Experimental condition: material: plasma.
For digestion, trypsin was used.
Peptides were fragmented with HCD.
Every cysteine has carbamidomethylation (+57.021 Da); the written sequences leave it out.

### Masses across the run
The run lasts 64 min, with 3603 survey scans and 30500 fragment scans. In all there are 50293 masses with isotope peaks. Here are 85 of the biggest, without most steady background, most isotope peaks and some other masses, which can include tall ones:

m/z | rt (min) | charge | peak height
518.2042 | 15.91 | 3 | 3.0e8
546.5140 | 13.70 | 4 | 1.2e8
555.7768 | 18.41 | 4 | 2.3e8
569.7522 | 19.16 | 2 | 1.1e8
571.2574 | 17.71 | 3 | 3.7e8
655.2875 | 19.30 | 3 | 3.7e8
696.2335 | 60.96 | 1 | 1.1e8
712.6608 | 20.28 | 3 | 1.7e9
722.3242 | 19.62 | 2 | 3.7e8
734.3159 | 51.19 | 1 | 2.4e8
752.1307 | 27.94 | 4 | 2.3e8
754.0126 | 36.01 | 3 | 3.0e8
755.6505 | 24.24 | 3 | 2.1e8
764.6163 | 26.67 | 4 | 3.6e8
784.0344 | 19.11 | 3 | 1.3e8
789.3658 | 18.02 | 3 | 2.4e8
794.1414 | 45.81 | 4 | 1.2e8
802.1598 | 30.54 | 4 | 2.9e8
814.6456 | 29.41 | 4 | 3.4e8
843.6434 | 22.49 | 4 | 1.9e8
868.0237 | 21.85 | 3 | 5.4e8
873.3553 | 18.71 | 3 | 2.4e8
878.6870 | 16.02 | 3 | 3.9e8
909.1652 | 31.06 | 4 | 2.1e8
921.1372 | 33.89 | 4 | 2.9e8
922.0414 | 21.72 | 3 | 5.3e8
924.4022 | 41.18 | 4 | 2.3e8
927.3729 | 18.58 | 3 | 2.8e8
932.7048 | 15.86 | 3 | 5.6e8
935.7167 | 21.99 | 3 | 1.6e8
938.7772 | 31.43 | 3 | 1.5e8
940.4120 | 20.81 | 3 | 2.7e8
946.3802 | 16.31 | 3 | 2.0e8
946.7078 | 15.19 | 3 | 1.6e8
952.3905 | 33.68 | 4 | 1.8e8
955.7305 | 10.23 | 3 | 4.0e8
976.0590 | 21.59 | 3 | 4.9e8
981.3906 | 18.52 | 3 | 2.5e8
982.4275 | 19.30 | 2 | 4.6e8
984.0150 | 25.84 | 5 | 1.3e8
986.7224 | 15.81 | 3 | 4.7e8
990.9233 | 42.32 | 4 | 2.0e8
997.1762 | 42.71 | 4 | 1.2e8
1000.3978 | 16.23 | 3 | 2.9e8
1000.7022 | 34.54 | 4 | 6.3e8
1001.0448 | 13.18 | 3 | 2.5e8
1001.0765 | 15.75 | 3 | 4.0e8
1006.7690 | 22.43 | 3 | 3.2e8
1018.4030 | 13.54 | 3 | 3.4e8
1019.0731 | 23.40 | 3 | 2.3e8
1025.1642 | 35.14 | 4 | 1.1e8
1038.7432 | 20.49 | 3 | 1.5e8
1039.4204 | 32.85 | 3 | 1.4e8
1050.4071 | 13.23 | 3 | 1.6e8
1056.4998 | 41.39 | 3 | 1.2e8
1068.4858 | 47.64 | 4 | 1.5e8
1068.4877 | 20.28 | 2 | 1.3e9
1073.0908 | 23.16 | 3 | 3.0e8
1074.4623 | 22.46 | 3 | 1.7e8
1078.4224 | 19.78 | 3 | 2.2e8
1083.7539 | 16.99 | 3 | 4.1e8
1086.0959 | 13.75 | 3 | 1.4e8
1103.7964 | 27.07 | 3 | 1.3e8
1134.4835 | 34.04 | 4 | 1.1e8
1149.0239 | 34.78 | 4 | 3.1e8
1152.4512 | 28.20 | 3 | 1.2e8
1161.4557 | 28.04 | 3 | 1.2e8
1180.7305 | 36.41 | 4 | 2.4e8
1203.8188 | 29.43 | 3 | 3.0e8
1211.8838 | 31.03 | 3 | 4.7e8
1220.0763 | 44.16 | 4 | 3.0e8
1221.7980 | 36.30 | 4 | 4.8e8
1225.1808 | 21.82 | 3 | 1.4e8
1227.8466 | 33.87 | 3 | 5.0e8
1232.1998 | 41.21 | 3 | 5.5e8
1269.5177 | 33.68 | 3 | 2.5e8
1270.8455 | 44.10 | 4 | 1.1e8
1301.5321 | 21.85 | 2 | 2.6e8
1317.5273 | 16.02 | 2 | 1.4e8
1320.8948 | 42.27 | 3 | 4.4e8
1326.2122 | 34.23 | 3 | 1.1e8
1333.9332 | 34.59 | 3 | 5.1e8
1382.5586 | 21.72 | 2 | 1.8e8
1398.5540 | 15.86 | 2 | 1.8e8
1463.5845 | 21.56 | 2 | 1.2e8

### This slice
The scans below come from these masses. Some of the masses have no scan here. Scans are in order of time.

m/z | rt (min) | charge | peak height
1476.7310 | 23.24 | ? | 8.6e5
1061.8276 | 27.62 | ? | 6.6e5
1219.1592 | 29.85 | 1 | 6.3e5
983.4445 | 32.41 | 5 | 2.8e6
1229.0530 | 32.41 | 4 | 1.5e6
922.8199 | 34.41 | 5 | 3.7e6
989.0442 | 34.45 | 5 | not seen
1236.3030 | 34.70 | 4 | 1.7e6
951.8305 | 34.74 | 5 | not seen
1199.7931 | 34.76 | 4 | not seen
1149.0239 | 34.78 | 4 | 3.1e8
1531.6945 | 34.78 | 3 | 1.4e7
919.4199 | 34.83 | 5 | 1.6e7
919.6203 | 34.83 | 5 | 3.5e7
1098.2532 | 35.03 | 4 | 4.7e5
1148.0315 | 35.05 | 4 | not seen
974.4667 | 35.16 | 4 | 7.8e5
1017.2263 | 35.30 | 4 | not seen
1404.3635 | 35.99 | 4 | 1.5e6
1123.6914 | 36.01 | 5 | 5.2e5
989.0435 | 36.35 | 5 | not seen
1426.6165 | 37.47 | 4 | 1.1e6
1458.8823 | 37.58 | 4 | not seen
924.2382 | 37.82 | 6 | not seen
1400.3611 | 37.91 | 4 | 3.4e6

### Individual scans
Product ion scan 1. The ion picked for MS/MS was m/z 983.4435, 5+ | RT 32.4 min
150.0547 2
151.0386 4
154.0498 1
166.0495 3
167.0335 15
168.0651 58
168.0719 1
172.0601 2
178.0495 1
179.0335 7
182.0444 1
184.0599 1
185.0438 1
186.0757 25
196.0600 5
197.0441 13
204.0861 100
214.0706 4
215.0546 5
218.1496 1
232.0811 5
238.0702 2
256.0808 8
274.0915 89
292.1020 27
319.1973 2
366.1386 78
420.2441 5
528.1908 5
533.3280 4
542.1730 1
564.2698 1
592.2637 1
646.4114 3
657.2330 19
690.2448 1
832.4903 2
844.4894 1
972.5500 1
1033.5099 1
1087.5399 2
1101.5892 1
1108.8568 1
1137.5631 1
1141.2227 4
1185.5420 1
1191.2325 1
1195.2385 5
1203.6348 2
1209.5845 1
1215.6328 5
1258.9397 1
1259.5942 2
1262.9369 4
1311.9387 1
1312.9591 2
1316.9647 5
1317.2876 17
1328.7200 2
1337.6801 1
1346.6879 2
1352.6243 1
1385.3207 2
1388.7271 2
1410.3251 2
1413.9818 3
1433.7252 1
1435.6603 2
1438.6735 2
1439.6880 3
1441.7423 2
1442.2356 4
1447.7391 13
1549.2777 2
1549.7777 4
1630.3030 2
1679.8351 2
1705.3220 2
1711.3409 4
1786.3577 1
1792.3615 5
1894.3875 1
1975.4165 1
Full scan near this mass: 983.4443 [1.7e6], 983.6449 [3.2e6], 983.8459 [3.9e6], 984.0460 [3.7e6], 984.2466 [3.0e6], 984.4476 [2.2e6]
Top candidate: MVSHHNLTTGATLINEQWLLTTAK plus an N-glycan near 2232 Da; its composition is open, taking the precursor as the M+2 isotope peak (probable)
Assignments:
168.0651 → oxonium HexNAc-2H2O
186.0757 → oxonium HexNAc-H2O
204.0861 → oxonium HexNAc
218.1496 → y2
319.1973 → y3
366.1386 → oxonium HexHexNAc
420.2441 → y4
528.1908 → oxonium Hex2HexNAc
533.3280 → y5
564.2698 → a5
592.2637 → b5
646.4114 → y6
832.4903 → y7
1191.2325 → Y5(3+)
1203.6348 → y10
1441.7423 → Y1(2+)
1442.2356 → Y1(2+) isotope
1705.3220 → Y4(2+)
1786.3577 → Y5(2+)

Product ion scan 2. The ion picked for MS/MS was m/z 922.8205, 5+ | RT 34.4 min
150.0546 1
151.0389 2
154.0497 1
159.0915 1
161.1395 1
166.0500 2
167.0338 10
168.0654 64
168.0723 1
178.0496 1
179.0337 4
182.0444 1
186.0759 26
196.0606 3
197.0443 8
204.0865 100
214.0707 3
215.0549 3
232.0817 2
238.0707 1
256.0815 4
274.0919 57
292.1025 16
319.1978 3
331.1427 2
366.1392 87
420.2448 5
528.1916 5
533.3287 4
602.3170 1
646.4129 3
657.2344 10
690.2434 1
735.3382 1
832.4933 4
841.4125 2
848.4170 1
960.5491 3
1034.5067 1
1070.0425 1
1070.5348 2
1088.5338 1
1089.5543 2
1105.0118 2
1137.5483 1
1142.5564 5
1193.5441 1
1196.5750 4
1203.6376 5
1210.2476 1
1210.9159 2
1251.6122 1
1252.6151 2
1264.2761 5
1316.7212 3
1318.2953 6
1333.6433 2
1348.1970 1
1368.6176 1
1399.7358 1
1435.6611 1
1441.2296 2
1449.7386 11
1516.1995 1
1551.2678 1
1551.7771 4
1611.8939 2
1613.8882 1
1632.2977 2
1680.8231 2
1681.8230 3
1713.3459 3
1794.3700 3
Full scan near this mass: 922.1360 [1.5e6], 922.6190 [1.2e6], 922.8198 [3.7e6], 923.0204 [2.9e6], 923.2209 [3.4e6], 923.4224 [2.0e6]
Top candidate: M(ox)VSHHN(HexNAc4Hex5NeuAc1)LTTGATLINEQWLLTTAK isolated at M+1 (probable)
Assignments:
159.0915 → imm. W
168.0654 → oxonium HexNAc-2H2O
186.0759 → oxonium HexNAc-H2O
204.0865 → oxonium HexNAc
274.0919 → oxonium NeuAc-H2O
292.1025 → oxonium NeuAc
319.1978 → y3
366.1392 → oxonium HexHexNAc
420.2448 → y4
528.1916 → oxonium Hex2HexNAc
533.3287 → y5
602.3170 → y10(2+)
646.4129 → y6
657.2344 → oxonium HexHexNAcNeuAc
832.4933 → y7
960.5491 → y8
1088.5338 → Y3(3+)
1142.5564 → Y4(3+)
1196.5750 → Y5(3+)
1203.6376 → y10
1316.7212 → y11
1348.1970 → Y0(2+)
1449.7386 → Y1(2+)
1551.2678 → Y2(2+)
1551.7771 → Y2(2+) isotope
1632.2977 → Y3(2+)
1794.3700 → Y5(2+)

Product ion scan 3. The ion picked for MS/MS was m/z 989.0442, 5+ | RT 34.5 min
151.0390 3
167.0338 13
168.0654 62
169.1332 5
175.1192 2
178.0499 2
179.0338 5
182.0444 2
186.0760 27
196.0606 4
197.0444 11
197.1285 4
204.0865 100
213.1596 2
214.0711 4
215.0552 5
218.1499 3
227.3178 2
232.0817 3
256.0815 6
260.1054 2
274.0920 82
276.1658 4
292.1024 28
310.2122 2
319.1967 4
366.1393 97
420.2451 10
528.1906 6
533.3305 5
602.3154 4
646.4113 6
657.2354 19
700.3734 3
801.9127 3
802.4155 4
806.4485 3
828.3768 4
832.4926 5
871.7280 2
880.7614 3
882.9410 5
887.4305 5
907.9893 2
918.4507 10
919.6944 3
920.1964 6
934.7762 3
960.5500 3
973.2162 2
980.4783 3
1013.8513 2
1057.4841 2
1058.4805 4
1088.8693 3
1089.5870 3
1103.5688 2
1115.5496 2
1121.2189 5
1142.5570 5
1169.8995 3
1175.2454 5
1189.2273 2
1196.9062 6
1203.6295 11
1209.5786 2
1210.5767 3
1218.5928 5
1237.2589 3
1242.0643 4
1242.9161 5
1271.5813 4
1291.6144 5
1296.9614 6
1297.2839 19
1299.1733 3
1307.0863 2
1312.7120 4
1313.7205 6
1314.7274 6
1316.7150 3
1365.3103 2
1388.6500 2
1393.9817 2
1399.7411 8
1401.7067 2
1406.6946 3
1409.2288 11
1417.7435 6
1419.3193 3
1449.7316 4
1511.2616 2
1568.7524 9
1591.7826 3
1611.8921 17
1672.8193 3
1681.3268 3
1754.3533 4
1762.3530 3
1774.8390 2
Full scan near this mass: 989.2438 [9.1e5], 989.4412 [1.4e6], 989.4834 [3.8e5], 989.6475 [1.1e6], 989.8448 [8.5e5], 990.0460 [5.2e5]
Top candidate: M(ox)VSHHN(HexNAc5Hex4NeuAc2)LTTGATLINEQWLLTTAK (probable)
Assignments:
168.0654 → oxonium HexNAc-2H2O
186.0760 → oxonium HexNAc-H2O
204.0865 → oxonium HexNAc
218.1499 → y2
274.0920 → oxonium NeuAc-H2O
292.1024 → oxonium NeuAc
319.1967 → y3
366.1393 → oxonium HexHexNAc
420.2451 → y4
528.1906 → oxonium Hex2HexNAc
533.3305 → y5
602.3154 → y10(2+)
646.4113 → y6
657.2354 → oxonium HexHexNAcNeuAc
832.4926 → y7
960.5500 → y8
1089.5870 → y9
1142.5570 → Y4(3+)
1203.6295 → y10
1316.7150 → y11
1449.7316 → Y1(2+)

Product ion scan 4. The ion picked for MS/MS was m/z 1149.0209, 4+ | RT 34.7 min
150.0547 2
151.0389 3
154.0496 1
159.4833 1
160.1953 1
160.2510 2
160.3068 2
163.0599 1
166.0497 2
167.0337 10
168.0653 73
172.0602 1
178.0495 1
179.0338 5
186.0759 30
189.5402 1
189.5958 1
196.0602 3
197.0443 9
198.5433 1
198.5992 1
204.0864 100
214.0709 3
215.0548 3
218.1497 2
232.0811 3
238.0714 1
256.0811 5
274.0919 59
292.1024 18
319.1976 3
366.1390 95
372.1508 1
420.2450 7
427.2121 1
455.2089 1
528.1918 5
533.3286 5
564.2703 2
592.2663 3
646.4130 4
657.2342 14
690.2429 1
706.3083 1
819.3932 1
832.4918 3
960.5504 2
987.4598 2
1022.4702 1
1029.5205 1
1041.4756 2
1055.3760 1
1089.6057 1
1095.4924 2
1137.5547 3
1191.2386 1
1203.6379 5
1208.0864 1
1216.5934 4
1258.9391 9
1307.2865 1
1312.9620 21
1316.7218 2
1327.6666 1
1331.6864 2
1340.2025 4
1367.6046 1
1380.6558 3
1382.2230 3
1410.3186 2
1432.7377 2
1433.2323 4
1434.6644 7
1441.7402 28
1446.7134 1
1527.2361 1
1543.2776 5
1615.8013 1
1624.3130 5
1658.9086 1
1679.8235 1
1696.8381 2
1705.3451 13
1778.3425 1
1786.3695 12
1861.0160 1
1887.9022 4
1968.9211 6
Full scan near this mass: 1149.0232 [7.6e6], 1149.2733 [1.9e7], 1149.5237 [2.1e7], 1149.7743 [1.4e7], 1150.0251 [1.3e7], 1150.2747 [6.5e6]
Top candidate: MVSHHN(HexNAc4Hex5NeuAc1)LTTGATLINEQWLLTTAK (probable)
Assignments:
168.0653 → oxonium HexNAc-2H2O
186.0759 → oxonium HexNAc-H2O
204.0864 → oxonium HexNAc
218.1497 → y2
274.0919 → oxonium NeuAc-H2O
292.1024 → oxonium NeuAc
319.1976 → y3
366.1390 → oxonium HexHexNAc
372.1508 → internal NEQ
420.2450 → y4
427.2121 → a4
455.2089 → b4
528.1918 → oxonium Hex2HexNAc
533.3286 → y5
564.2703 → a5
592.2663 → b5
646.4130 → y6
657.2342 → oxonium HexHexNAcNeuAc
706.3083 → b6
819.3932 → b7
832.4918 → y7
960.5504 → y8
1191.2386 → Y5(3+)
1203.6379 → y10
1316.7218 → y11
1340.2025 → Y0(2+)
1441.7402 → Y1(2+)
1543.2776 → Y2(2+)
1624.3130 → Y3(2+)
1658.9086 → y15
1705.3451 → Y4(2+)
1786.3695 → Y5(2+)
1861.0160 → y17

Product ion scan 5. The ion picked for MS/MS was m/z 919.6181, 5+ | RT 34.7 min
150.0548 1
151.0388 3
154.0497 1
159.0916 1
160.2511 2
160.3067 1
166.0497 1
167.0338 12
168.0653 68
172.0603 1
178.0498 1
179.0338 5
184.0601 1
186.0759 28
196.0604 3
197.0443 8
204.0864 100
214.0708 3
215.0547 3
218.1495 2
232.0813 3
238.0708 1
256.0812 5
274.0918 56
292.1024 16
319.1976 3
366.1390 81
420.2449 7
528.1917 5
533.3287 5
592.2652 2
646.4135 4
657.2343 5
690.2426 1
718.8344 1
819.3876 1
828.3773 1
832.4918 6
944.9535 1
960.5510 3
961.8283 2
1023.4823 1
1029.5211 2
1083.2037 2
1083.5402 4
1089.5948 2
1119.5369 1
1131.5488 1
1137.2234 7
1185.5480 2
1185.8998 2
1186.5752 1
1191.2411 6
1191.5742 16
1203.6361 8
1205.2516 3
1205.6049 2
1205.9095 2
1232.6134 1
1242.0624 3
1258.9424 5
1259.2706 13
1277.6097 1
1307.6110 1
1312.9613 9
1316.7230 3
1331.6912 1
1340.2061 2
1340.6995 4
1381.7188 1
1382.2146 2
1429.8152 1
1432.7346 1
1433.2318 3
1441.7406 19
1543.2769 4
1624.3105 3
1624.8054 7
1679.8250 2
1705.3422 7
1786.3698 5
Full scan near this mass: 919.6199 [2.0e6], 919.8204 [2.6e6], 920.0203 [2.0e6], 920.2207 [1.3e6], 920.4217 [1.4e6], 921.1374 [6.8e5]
Top candidate: MVSHHN(HexNAc4Hex5NeuAc1)LTTGATLINEQWLLTTAK isolated at M+1 (probable)
Assignments:
159.0916 → imm. W
168.0653 → oxonium HexNAc-2H2O
186.0759 → oxonium HexNAc-H2O
204.0864 → oxonium HexNAc
218.1495 → y2
274.0918 → oxonium NeuAc-H2O
292.1024 → oxonium NeuAc
319.1976 → y3
366.1390 → oxonium HexHexNAc
420.2449 → y4
528.1917 → oxonium Hex2HexNAc
533.3287 → y5
592.2652 → b5
646.4135 → y6
657.2343 → oxonium HexHexNAcNeuAc
819.3876 → b7
832.4918 → y7
960.5510 → y8
1083.2037 → Y3(3+)
1083.5402 → Y3(3+) isotope
1089.5948 → y9
1137.2234 → Y4(3+)
1191.2411 → Y5(3+)
1191.5742 → Y5(3+) isotope
1203.6361 → y10
1316.7230 → y11
1340.2061 → Y0(2+)
1340.6995 → Y0(2+) isotope
1429.8152 → y12
1441.7406 → Y1(2+)
1543.2769 → Y2(2+)
1624.3105 → Y3(2+)
1624.8054 → Y3(2+) isotope
1705.3422 → Y4(2+)
1786.3698 → Y5(2+)

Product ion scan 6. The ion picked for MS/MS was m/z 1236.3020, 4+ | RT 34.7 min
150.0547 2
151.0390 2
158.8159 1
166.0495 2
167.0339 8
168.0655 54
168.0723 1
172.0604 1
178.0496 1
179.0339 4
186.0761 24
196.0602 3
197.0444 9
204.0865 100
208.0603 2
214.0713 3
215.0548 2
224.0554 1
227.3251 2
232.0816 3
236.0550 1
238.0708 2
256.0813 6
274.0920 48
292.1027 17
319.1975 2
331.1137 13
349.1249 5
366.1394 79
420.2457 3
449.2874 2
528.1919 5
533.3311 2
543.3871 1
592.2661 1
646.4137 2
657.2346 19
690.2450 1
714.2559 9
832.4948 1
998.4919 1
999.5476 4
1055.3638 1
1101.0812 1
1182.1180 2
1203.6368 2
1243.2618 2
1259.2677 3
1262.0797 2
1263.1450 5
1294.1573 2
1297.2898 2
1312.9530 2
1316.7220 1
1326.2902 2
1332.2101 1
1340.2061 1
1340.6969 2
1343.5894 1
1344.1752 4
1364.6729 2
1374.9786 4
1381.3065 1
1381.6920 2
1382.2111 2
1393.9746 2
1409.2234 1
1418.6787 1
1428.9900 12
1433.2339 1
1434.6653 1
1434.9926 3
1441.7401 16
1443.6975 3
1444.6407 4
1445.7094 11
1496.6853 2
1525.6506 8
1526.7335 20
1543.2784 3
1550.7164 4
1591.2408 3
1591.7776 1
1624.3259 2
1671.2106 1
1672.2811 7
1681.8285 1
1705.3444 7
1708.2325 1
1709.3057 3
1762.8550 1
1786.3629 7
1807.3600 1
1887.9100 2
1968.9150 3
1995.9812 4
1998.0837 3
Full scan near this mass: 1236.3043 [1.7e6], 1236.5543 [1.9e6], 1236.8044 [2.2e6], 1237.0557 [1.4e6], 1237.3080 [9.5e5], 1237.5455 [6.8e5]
Top candidate: MVSHHNLTTGATLINEQWLLTTAK plus an N-glycan near 2263 Da; its composition is open (probable)
Assignments:
168.0655 → oxonium HexNAc-2H2O
186.0761 → oxonium HexNAc-H2O
204.0865 → oxonium HexNAc
274.0920 → oxonium NeuAc-H2O
292.1027 → oxonium NeuAc
319.1975 → y3
366.1394 → oxonium HexHexNAc
420.2457 → y4
528.1919 → oxonium Hex2HexNAc
533.3311 → y5
592.2661 → b5
646.4137 → y6
657.2346 → oxonium HexHexNAcNeuAc
832.4948 → y7
1203.6368 → y10
1316.7220 → y11
1340.2061 → Y0(2+)
1340.6969 → Y0(2+) isotope
1441.7401 → Y1(2+)
1543.2784 → Y2(2+)
1705.3444 → Y4(2+)
1786.3629 → Y5(2+)

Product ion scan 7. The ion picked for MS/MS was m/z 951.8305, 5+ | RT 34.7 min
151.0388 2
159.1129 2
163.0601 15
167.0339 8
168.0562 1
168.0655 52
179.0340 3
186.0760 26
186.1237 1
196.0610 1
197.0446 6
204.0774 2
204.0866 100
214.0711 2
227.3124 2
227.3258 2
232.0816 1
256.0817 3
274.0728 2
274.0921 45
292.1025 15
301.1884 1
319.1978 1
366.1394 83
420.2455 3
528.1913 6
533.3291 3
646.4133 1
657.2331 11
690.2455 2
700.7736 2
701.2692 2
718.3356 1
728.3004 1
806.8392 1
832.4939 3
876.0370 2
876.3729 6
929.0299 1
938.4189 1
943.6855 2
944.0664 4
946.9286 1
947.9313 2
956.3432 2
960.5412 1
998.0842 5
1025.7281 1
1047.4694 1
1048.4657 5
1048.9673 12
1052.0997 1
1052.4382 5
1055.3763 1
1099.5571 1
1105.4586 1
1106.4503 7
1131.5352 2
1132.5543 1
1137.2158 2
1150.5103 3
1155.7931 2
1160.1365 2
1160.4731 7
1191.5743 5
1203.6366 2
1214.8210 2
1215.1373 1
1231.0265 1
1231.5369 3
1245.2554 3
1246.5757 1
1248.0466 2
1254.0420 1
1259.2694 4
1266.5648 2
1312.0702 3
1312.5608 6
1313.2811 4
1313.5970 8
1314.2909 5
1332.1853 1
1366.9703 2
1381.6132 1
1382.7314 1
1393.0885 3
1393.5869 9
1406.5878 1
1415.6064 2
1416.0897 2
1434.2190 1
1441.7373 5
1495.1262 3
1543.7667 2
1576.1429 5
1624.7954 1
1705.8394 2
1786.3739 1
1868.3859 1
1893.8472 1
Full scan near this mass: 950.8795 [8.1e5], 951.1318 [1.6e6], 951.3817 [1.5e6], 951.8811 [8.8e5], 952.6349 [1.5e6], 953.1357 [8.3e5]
Top candidate: MVSHHN(HexNAc4Hex6NeuAc1)LTTGATLINEQWLLTTAK (probable)
Assignments:
168.0655 → oxonium HexNAc-2H2O
186.0760 → oxonium HexNAc-H2O
204.0866 → oxonium HexNAc
274.0921 → oxonium NeuAc-H2O
292.1025 → oxonium NeuAc
301.1884 → y3-H2O
319.1978 → y3
366.1394 → oxonium HexHexNAc
420.2455 → y4
528.1913 → oxonium Hex2HexNAc
533.3291 → y5
646.4133 → y6
657.2331 → oxonium HexHexNAcNeuAc
832.4939 → y7
1131.5352 → b11-H2O
1137.2158 → Y4(3+)
1203.6366 → y10
1441.7373 → Y1(2+)

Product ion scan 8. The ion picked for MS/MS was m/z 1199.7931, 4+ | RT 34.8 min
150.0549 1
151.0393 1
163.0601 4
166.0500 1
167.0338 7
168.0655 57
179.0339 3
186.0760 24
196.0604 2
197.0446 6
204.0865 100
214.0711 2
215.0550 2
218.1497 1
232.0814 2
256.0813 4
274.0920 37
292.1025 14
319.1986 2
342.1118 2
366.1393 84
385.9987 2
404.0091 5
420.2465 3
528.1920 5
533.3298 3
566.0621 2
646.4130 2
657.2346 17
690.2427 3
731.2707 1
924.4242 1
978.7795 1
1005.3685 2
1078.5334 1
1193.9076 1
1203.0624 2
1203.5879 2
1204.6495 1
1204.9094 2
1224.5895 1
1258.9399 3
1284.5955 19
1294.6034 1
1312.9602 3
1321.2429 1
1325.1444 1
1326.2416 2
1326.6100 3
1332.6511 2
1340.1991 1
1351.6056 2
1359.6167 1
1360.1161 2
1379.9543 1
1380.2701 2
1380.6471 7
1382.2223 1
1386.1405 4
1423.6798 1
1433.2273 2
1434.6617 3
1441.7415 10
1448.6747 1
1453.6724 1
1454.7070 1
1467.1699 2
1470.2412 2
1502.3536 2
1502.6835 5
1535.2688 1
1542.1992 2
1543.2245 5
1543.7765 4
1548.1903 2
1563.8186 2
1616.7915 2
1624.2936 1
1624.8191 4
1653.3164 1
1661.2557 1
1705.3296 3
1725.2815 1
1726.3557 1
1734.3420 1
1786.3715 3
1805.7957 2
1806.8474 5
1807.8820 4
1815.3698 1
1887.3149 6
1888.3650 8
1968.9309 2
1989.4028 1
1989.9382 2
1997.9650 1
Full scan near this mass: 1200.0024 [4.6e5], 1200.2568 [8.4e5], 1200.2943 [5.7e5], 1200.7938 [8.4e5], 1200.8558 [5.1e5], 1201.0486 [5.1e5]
Top candidate: MVSHHN(HexNAc5Hex5NeuAc1)LTTGATLINEQWLLTTAK (probable)
Assignments:
168.0655 → oxonium HexNAc-2H2O
186.0760 → oxonium HexNAc-H2O
204.0865 → oxonium HexNAc
218.1497 → y2
274.0920 → oxonium NeuAc-H2O
292.1025 → oxonium NeuAc
319.1986 → y3
366.1393 → oxonium HexHexNAc
420.2465 → y4
528.1920 → oxonium Hex2HexNAc
533.3298 → y5
646.4130 → y6
657.2346 → oxonium HexHexNAcNeuAc
1340.1991 → Y0(2+)
1441.7415 → Y1(2+)
1624.2936 → Y3(2+)
1705.3296 → Y4(2+)
1786.3715 → Y5(2+)

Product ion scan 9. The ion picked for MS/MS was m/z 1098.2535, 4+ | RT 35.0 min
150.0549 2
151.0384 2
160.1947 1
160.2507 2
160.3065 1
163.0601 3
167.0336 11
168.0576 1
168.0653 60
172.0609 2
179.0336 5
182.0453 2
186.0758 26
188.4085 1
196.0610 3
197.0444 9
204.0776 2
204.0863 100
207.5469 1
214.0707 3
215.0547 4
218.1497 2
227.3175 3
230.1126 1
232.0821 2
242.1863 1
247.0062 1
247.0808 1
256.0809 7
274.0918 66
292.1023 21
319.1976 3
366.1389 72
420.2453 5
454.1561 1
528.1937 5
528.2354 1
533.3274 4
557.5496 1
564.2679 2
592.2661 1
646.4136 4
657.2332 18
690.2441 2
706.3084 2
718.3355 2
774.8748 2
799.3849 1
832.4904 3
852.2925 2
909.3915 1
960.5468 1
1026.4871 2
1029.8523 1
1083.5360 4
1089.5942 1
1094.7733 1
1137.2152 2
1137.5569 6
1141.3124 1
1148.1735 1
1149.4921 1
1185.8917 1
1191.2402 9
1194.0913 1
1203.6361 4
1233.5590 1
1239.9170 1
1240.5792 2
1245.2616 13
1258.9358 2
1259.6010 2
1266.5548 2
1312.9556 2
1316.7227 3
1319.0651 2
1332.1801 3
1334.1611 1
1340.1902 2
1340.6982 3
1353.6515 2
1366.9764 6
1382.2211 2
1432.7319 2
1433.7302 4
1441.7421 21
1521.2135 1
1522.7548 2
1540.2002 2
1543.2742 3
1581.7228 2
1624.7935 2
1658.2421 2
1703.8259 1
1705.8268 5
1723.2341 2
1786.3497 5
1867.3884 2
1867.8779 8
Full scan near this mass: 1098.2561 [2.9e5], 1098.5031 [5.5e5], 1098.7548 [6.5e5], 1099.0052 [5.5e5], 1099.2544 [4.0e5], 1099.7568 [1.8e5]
Top candidate: MVSHHN(HexNAc3Hex5NeuAc1)LTTGATLINEQWLLTTAK (probable)
Assignments:
168.0653 → oxonium HexNAc-2H2O
186.0758 → oxonium HexNAc-H2O
204.0863 → oxonium HexNAc
218.1497 → y2
230.1126 → internal TGA
274.0918 → oxonium NeuAc-H2O
292.1023 → oxonium NeuAc
319.1976 → y3
366.1389 → oxonium HexHexNAc
420.2453 → y4
528.1937 → oxonium Hex2HexNAc
533.3274 → y5
564.2679 → a5
592.2661 → b5
646.4136 → y6
657.2332 → oxonium HexHexNAcNeuAc
706.3084 → b6
832.4904 → y7
960.5468 → y8
1089.5942 → y9
1137.2152 → Y4(3+)
1137.5569 → Y4(3+) isotope
1191.2402 → Y5(3+)
1203.6361 → y10
1233.5590 → b12-NH3
1316.7227 → y11
1340.1902 → Y0(2+)
1340.6982 → Y0(2+) isotope
1441.7421 → Y1(2+)
1543.2742 → Y2(2+)
1786.3497 → Y5(2+)

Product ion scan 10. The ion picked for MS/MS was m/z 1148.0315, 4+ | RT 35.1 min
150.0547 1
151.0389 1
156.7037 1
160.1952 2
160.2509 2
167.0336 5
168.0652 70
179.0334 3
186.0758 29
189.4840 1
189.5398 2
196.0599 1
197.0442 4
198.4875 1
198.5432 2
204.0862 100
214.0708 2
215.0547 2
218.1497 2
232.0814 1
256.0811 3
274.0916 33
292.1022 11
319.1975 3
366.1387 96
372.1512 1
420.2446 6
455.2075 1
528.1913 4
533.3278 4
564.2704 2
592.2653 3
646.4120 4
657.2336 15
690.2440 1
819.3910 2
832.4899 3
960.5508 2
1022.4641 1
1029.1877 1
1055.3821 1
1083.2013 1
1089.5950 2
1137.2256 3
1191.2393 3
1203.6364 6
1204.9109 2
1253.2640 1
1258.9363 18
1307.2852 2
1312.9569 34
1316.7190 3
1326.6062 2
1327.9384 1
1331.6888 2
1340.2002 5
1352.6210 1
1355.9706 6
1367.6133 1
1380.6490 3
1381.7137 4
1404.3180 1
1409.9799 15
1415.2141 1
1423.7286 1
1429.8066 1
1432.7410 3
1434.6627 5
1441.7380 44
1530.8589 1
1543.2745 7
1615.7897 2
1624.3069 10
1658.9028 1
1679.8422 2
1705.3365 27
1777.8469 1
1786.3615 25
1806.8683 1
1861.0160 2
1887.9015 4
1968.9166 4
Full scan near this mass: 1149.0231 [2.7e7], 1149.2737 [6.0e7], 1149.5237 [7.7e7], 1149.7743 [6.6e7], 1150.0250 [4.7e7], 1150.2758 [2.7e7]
Top candidate: MVSHHNLTTGATLINEQWLLTTAK carrying about 1908 Da of N-glycan of unsettled composition, taking the precursor as the M+2 isotope peak (probable)
Assignments:
168.0652 → oxonium HexNAc-2H2O
186.0758 → oxonium HexNAc-H2O
204.0862 → oxonium HexNAc
218.1497 → y2
319.1975 → y3
366.1387 → oxonium HexHexNAc
372.1512 → internal NEQ
420.2446 → y4
455.2075 → b4
528.1913 → oxonium Hex2HexNAc
533.3278 → y5
564.2704 → a5
592.2653 → b5
646.4120 → y6
819.3910 → b7
832.4899 → y7
960.5508 → y8
1029.1877 → Y2(3+)
1083.2013 → Y3(3+)
1089.5950 → y9
1137.2256 → Y4(3+)
1191.2393 → Y5(3+)
1203.6364 → y10
1316.7190 → y11
1340.2002 → Y0(2+)
1429.8066 → y12
1441.7380 → Y1(2+)
1530.8589 → y13
1543.2745 → Y2(2+)
1624.3069 → Y3(2+)
1658.9028 → y15
1705.3365 → Y4(2+)
1786.3615 → Y5(2+)
1861.0160 → y17

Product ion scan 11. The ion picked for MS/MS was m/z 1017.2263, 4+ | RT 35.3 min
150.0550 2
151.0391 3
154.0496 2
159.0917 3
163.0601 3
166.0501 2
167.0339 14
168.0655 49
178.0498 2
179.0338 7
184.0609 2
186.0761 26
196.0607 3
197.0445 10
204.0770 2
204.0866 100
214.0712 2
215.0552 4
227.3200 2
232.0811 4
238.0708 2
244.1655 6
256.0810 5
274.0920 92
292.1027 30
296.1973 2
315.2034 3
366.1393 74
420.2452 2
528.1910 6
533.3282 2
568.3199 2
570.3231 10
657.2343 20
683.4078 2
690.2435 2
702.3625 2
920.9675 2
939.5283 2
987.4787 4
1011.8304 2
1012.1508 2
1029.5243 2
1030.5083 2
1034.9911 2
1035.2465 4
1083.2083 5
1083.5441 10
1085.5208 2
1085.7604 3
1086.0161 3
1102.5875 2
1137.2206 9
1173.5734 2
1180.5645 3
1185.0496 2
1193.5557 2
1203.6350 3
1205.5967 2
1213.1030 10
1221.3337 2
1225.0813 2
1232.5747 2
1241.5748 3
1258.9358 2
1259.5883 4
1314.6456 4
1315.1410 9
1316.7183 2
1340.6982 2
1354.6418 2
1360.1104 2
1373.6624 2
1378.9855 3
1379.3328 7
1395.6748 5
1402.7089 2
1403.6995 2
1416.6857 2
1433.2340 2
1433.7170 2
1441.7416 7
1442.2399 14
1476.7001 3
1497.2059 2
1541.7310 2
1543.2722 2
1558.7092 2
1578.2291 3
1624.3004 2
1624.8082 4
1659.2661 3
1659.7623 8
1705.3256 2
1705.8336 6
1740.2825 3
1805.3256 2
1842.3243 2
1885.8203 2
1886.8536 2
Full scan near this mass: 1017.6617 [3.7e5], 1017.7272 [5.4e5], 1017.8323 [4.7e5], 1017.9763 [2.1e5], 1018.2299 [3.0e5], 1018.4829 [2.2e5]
Top candidate: unidentified

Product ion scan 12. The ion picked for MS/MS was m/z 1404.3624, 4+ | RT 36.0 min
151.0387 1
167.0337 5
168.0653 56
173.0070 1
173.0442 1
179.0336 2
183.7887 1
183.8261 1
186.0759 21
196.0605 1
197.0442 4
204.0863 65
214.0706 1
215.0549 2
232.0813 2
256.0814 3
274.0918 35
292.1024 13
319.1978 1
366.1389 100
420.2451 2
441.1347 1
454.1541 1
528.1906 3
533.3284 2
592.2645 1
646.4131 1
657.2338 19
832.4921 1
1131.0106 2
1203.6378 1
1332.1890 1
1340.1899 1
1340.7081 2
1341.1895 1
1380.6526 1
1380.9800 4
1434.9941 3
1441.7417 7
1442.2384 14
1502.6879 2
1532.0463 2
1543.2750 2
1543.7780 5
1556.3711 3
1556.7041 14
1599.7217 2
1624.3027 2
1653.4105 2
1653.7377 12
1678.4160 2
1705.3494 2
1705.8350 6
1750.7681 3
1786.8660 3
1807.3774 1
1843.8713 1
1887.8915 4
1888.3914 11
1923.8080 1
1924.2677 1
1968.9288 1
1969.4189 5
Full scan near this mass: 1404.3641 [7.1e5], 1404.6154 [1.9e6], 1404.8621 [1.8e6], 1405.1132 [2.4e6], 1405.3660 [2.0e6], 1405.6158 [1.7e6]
Top candidate: MVSHHN(HexNAc6Hex7NeuAc2)LTTGATLINEQWLLTTAK (probable)
Assignments:
168.0653 → oxonium HexNAc-2H2O
186.0759 → oxonium HexNAc-H2O
204.0863 → oxonium HexNAc
274.0918 → oxonium NeuAc-H2O
292.1024 → oxonium NeuAc
319.1978 → y3
366.1389 → oxonium HexHexNAc
420.2451 → y4
528.1906 → oxonium Hex2HexNAc
533.3284 → y5
592.2645 → b5
646.4131 → y6
657.2338 → oxonium HexHexNAcNeuAc
832.4921 → y7
1203.6378 → y10
1340.1899 → Y0(2+)
1441.7417 → Y1(2+)
1442.2384 → Y1(2+) isotope
1543.2750 → Y2(2+)
1543.7780 → Y2(2+) isotope
1624.3027 → Y3(2+)

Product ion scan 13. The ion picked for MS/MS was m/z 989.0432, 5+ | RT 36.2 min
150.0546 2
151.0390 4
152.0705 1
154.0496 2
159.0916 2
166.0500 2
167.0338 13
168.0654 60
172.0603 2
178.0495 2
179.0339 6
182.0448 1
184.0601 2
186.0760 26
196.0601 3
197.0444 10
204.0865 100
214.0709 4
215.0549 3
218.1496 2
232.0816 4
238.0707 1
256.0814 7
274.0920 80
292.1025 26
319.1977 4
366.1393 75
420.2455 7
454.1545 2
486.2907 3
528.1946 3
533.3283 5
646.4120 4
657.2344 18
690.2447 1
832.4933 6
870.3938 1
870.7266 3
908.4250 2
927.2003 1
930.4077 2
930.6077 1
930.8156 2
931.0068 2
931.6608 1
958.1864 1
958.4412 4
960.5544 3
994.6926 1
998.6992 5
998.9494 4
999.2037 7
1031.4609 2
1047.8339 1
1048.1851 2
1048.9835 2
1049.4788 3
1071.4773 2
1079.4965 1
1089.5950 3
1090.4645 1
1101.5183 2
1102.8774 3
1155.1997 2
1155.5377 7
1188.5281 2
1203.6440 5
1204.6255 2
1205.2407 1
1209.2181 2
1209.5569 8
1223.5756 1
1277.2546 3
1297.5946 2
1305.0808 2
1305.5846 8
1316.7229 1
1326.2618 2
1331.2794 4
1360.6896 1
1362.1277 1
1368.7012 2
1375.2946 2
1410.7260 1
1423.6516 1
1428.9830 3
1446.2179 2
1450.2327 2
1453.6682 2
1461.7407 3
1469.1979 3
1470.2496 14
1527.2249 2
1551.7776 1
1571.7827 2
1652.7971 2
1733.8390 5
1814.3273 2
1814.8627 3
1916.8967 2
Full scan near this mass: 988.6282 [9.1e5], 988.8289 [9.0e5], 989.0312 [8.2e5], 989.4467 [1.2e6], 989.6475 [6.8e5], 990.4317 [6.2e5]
Top candidate: not identified

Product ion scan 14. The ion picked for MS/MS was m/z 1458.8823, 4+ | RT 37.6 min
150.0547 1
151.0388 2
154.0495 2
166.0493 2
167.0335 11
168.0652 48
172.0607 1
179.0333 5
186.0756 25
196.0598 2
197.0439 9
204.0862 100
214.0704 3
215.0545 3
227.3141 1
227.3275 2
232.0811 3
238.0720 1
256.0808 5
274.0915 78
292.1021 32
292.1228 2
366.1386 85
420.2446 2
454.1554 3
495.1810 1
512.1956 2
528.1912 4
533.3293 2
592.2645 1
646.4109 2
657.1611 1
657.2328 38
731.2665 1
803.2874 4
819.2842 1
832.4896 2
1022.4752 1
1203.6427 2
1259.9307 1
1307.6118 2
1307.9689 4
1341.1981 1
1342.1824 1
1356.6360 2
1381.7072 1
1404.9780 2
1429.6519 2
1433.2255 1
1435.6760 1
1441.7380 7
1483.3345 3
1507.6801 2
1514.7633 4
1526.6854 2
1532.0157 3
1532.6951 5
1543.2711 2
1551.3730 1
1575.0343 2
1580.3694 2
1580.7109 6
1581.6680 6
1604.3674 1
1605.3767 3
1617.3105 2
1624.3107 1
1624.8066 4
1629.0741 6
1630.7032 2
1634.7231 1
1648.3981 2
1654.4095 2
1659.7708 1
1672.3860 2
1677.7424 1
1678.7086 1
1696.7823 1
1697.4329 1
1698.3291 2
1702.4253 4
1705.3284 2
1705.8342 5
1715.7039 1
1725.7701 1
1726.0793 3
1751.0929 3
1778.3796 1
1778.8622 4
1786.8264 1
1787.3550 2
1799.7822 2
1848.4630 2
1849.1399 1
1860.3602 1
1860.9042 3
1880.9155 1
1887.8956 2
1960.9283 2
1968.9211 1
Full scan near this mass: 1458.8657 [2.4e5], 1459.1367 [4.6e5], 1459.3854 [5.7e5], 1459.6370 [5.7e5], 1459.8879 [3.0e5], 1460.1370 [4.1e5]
Top candidate: MVSHHNLTTGATLINEQWLLTTAK carrying about 3153 Da of N-glycan of unsettled composition (probable)
Assignments:
168.0652 → oxonium HexNAc-2H2O
186.0756 → oxonium HexNAc-H2O
204.0862 → oxonium HexNAc
274.0915 → oxonium NeuAc-H2O
292.1021 → oxonium NeuAc
366.1386 → oxonium HexHexNAc
420.2446 → y4
512.1956 → oxonium HexHexNAcFuc
528.1912 → oxonium Hex2HexNAc
533.3293 → y5
592.2645 → b5
646.4109 → y6
657.2328 → oxonium HexHexNAcNeuAc
832.4896 → y7
1203.6427 → y10
1441.7380 → Y1(2+)
1514.7633 → Y1+Fuc(2+)
1543.2711 → Y2(2+)
1624.3107 → Y3(2+)
1624.8066 → Y3(2+) isotope
1705.3284 → Y4(2+)
1705.8342 → Y4(2+) isotope

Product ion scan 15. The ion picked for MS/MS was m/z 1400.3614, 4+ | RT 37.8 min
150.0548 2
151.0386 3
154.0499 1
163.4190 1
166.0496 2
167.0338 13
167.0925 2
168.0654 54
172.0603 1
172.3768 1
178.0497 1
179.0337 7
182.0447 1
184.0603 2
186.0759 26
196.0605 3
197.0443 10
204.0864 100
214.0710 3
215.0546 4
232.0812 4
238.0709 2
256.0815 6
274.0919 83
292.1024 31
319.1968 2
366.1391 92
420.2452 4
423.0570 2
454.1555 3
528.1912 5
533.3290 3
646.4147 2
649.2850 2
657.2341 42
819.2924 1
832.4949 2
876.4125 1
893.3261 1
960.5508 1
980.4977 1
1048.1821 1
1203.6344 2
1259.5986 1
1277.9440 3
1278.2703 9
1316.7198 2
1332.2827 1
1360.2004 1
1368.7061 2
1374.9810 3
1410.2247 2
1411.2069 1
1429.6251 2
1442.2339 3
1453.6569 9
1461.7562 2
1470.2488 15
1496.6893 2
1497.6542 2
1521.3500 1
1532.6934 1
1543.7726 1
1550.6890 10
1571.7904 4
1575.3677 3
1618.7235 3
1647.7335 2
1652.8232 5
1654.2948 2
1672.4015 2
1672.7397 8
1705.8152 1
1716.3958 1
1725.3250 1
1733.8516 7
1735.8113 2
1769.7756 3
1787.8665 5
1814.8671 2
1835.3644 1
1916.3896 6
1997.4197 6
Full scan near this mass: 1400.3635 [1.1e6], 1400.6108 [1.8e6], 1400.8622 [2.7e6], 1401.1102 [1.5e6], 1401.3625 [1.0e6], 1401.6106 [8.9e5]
Top candidate: not identified

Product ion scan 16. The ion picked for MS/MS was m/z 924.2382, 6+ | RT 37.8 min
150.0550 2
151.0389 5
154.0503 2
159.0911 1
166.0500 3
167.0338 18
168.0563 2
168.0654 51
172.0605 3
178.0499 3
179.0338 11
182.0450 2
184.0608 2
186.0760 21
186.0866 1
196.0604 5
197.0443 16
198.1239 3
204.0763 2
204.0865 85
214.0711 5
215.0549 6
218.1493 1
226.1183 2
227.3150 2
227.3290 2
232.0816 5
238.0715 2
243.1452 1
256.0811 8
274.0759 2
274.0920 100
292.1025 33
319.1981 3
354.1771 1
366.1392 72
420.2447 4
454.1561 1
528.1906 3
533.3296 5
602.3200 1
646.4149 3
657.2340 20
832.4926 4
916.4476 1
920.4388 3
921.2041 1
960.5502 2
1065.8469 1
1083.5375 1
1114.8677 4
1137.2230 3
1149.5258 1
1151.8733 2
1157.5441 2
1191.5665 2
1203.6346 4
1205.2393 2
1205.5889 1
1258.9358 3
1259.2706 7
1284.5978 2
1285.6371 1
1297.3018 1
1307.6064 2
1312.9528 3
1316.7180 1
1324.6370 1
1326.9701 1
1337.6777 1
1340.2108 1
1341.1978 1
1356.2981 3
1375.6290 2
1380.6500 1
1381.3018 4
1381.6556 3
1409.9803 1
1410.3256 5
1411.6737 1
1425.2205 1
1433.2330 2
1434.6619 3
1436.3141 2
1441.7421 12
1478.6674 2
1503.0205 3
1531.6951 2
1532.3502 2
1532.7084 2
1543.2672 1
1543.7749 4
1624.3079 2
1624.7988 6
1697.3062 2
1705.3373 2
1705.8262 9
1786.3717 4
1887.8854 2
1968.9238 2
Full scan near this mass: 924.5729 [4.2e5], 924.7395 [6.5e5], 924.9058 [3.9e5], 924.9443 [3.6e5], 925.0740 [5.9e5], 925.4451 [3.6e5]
Top candidate: MVSHHN(HexNAc5Hex6NeuAc3)LTTGATLINEQWLLTTAK (probable)
Assignments:
159.0911 → imm. W
168.0654 → oxonium HexNAc-2H2O
186.0760 → oxonium HexNAc-H2O
204.0865 → oxonium HexNAc
218.1493 → y2
274.0920 → oxonium NeuAc-H2O
292.1025 → oxonium NeuAc
319.1981 → y3
366.1392 → oxonium HexHexNAc
420.2447 → y4
528.1906 → oxonium Hex2HexNAc
533.3296 → y5
602.3200 → y10(2+)
646.4149 → y6
657.2340 → oxonium HexHexNAcNeuAc
832.4926 → y7
920.4388 → b8
960.5502 → y8
1137.2230 → Y4(3+)
1203.6346 → y10
1316.7180 → y11
1441.7421 → Y1(2+)
1543.2672 → Y2(2+)
1543.7749 → Y2(2+) isotope
1624.3079 → Y3(2+)
1624.7988 → Y3(2+) isotope
1705.3373 → Y4(2+)
1705.8262 → Y4(2+) isotope

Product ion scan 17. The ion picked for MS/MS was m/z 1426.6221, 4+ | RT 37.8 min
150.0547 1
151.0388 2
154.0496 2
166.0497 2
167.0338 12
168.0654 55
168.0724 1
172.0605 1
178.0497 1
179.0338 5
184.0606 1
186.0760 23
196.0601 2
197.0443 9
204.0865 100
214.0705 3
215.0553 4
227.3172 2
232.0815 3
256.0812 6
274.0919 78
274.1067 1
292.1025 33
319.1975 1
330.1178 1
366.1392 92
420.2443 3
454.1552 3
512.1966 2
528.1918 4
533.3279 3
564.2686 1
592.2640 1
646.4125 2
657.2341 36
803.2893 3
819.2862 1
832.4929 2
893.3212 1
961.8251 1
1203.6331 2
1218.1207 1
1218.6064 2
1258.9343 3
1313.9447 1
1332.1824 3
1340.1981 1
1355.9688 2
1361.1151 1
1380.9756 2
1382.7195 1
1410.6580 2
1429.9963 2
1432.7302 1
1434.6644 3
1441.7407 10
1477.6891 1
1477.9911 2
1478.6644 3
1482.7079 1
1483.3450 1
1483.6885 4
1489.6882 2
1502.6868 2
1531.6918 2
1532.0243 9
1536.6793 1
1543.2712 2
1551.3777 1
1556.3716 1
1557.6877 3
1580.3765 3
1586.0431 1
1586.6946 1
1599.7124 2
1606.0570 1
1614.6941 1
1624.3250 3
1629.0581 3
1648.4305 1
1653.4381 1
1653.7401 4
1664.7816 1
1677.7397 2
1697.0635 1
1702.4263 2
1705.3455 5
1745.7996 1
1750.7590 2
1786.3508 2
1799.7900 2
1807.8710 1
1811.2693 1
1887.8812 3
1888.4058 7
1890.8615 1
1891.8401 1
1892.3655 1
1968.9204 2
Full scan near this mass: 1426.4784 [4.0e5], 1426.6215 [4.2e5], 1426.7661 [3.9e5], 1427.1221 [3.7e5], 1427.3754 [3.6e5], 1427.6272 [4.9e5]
Top candidate: MVSHHNLTTGATLINEQWLLTTAK plus an N-glycan near 3024 Da; its composition is open (probable)
Assignments:
168.0654 → oxonium HexNAc-2H2O
186.0760 → oxonium HexNAc-H2O
204.0865 → oxonium HexNAc
274.0919 → oxonium NeuAc-H2O
292.1025 → oxonium NeuAc
319.1975 → y3
366.1392 → oxonium HexHexNAc
420.2443 → y4
512.1966 → oxonium HexHexNAcFuc
528.1918 → oxonium Hex2HexNAc
533.3279 → y5
564.2686 → a5
592.2640 → b5
646.4125 → y6
657.2341 → oxonium HexHexNAcNeuAc
832.4929 → y7
1203.6331 → y10
1340.1981 → Y0(2+)
1441.7407 → Y1(2+)
1543.2712 → Y2(2+)
1786.3508 → Y5(2+)

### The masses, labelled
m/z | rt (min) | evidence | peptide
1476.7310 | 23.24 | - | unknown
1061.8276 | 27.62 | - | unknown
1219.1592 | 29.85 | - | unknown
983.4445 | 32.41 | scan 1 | MVSHHNLTTGATLINEQWLLTTAK with an N-glycan of about 2232 Da, composition not settled, taking the precursor as the M+2 isotope peak
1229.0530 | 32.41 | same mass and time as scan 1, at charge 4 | MVSHHNLTTGATLINEQWLLTTAK, glycosylated (about 2232 Da of glycan, composition uncertain), taking the precursor as the M+2 isotope peak
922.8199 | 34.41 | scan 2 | M(ox)VSHHN(HexNAc4Hex5NeuAc1)LTTGATLINEQWLLTTAK isolated at M+1
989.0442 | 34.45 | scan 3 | M(ox)VSHHN(HexNAc5Hex4NeuAc2)LTTGATLINEQWLLTTAK
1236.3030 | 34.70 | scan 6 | MVSHHNLTTGATLINEQWLLTTAK, glycosylated (about 2263 Da of glycan, composition uncertain)
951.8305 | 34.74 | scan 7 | MVSHHN(HexNAc4Hex6NeuAc1)LTTGATLINEQWLLTTAK
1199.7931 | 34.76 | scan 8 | MVSHHN(HexNAc5Hex5NeuAc1)LTTGATLINEQWLLTTAK
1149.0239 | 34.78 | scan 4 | MVSHHN(HexNAc4Hex5NeuAc1)LTTGATLINEQWLLTTAK
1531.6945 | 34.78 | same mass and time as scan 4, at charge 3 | MVSHHN(HexNAc4Hex5NeuAc1)LTTGATLINEQWLLTTAK
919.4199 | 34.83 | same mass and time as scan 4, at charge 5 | MVSHHN(HexNAc4Hex5NeuAc1)LTTGATLINEQWLLTTAK
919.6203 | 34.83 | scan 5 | MVSHHN(HexNAc4Hex5NeuAc1)LTTGATLINEQWLLTTAK isolated at M+1
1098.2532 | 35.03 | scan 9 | MVSHHN(HexNAc3Hex5NeuAc1)LTTGATLINEQWLLTTAK
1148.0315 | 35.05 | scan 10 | MVSHHNLTTGATLINEQWLLTTAK carrying about 1908 Da of N-glycan of unsettled composition, taking the precursor as the M+2 isotope peak
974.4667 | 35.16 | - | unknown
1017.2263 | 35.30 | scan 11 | unknown
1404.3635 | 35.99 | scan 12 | MVSHHN(HexNAc6Hex7NeuAc2)LTTGATLINEQWLLTTAK
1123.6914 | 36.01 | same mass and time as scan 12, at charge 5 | MVSHHN(HexNAc6Hex7NeuAc2)LTTGATLINEQWLLTTAK
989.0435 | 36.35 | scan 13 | unknown
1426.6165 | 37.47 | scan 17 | MVSHHNLTTGATLINEQWLLTTAK with an N-glycan of about 3024 Da, composition not settled
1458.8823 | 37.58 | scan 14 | MVSHHNLTTGATLINEQWLLTTAK with an N-glycan of about 3153 Da, composition not settled
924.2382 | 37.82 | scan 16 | MVSHHN(HexNAc5Hex6NeuAc3)LTTGATLINEQWLLTTAK
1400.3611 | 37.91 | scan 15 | unknown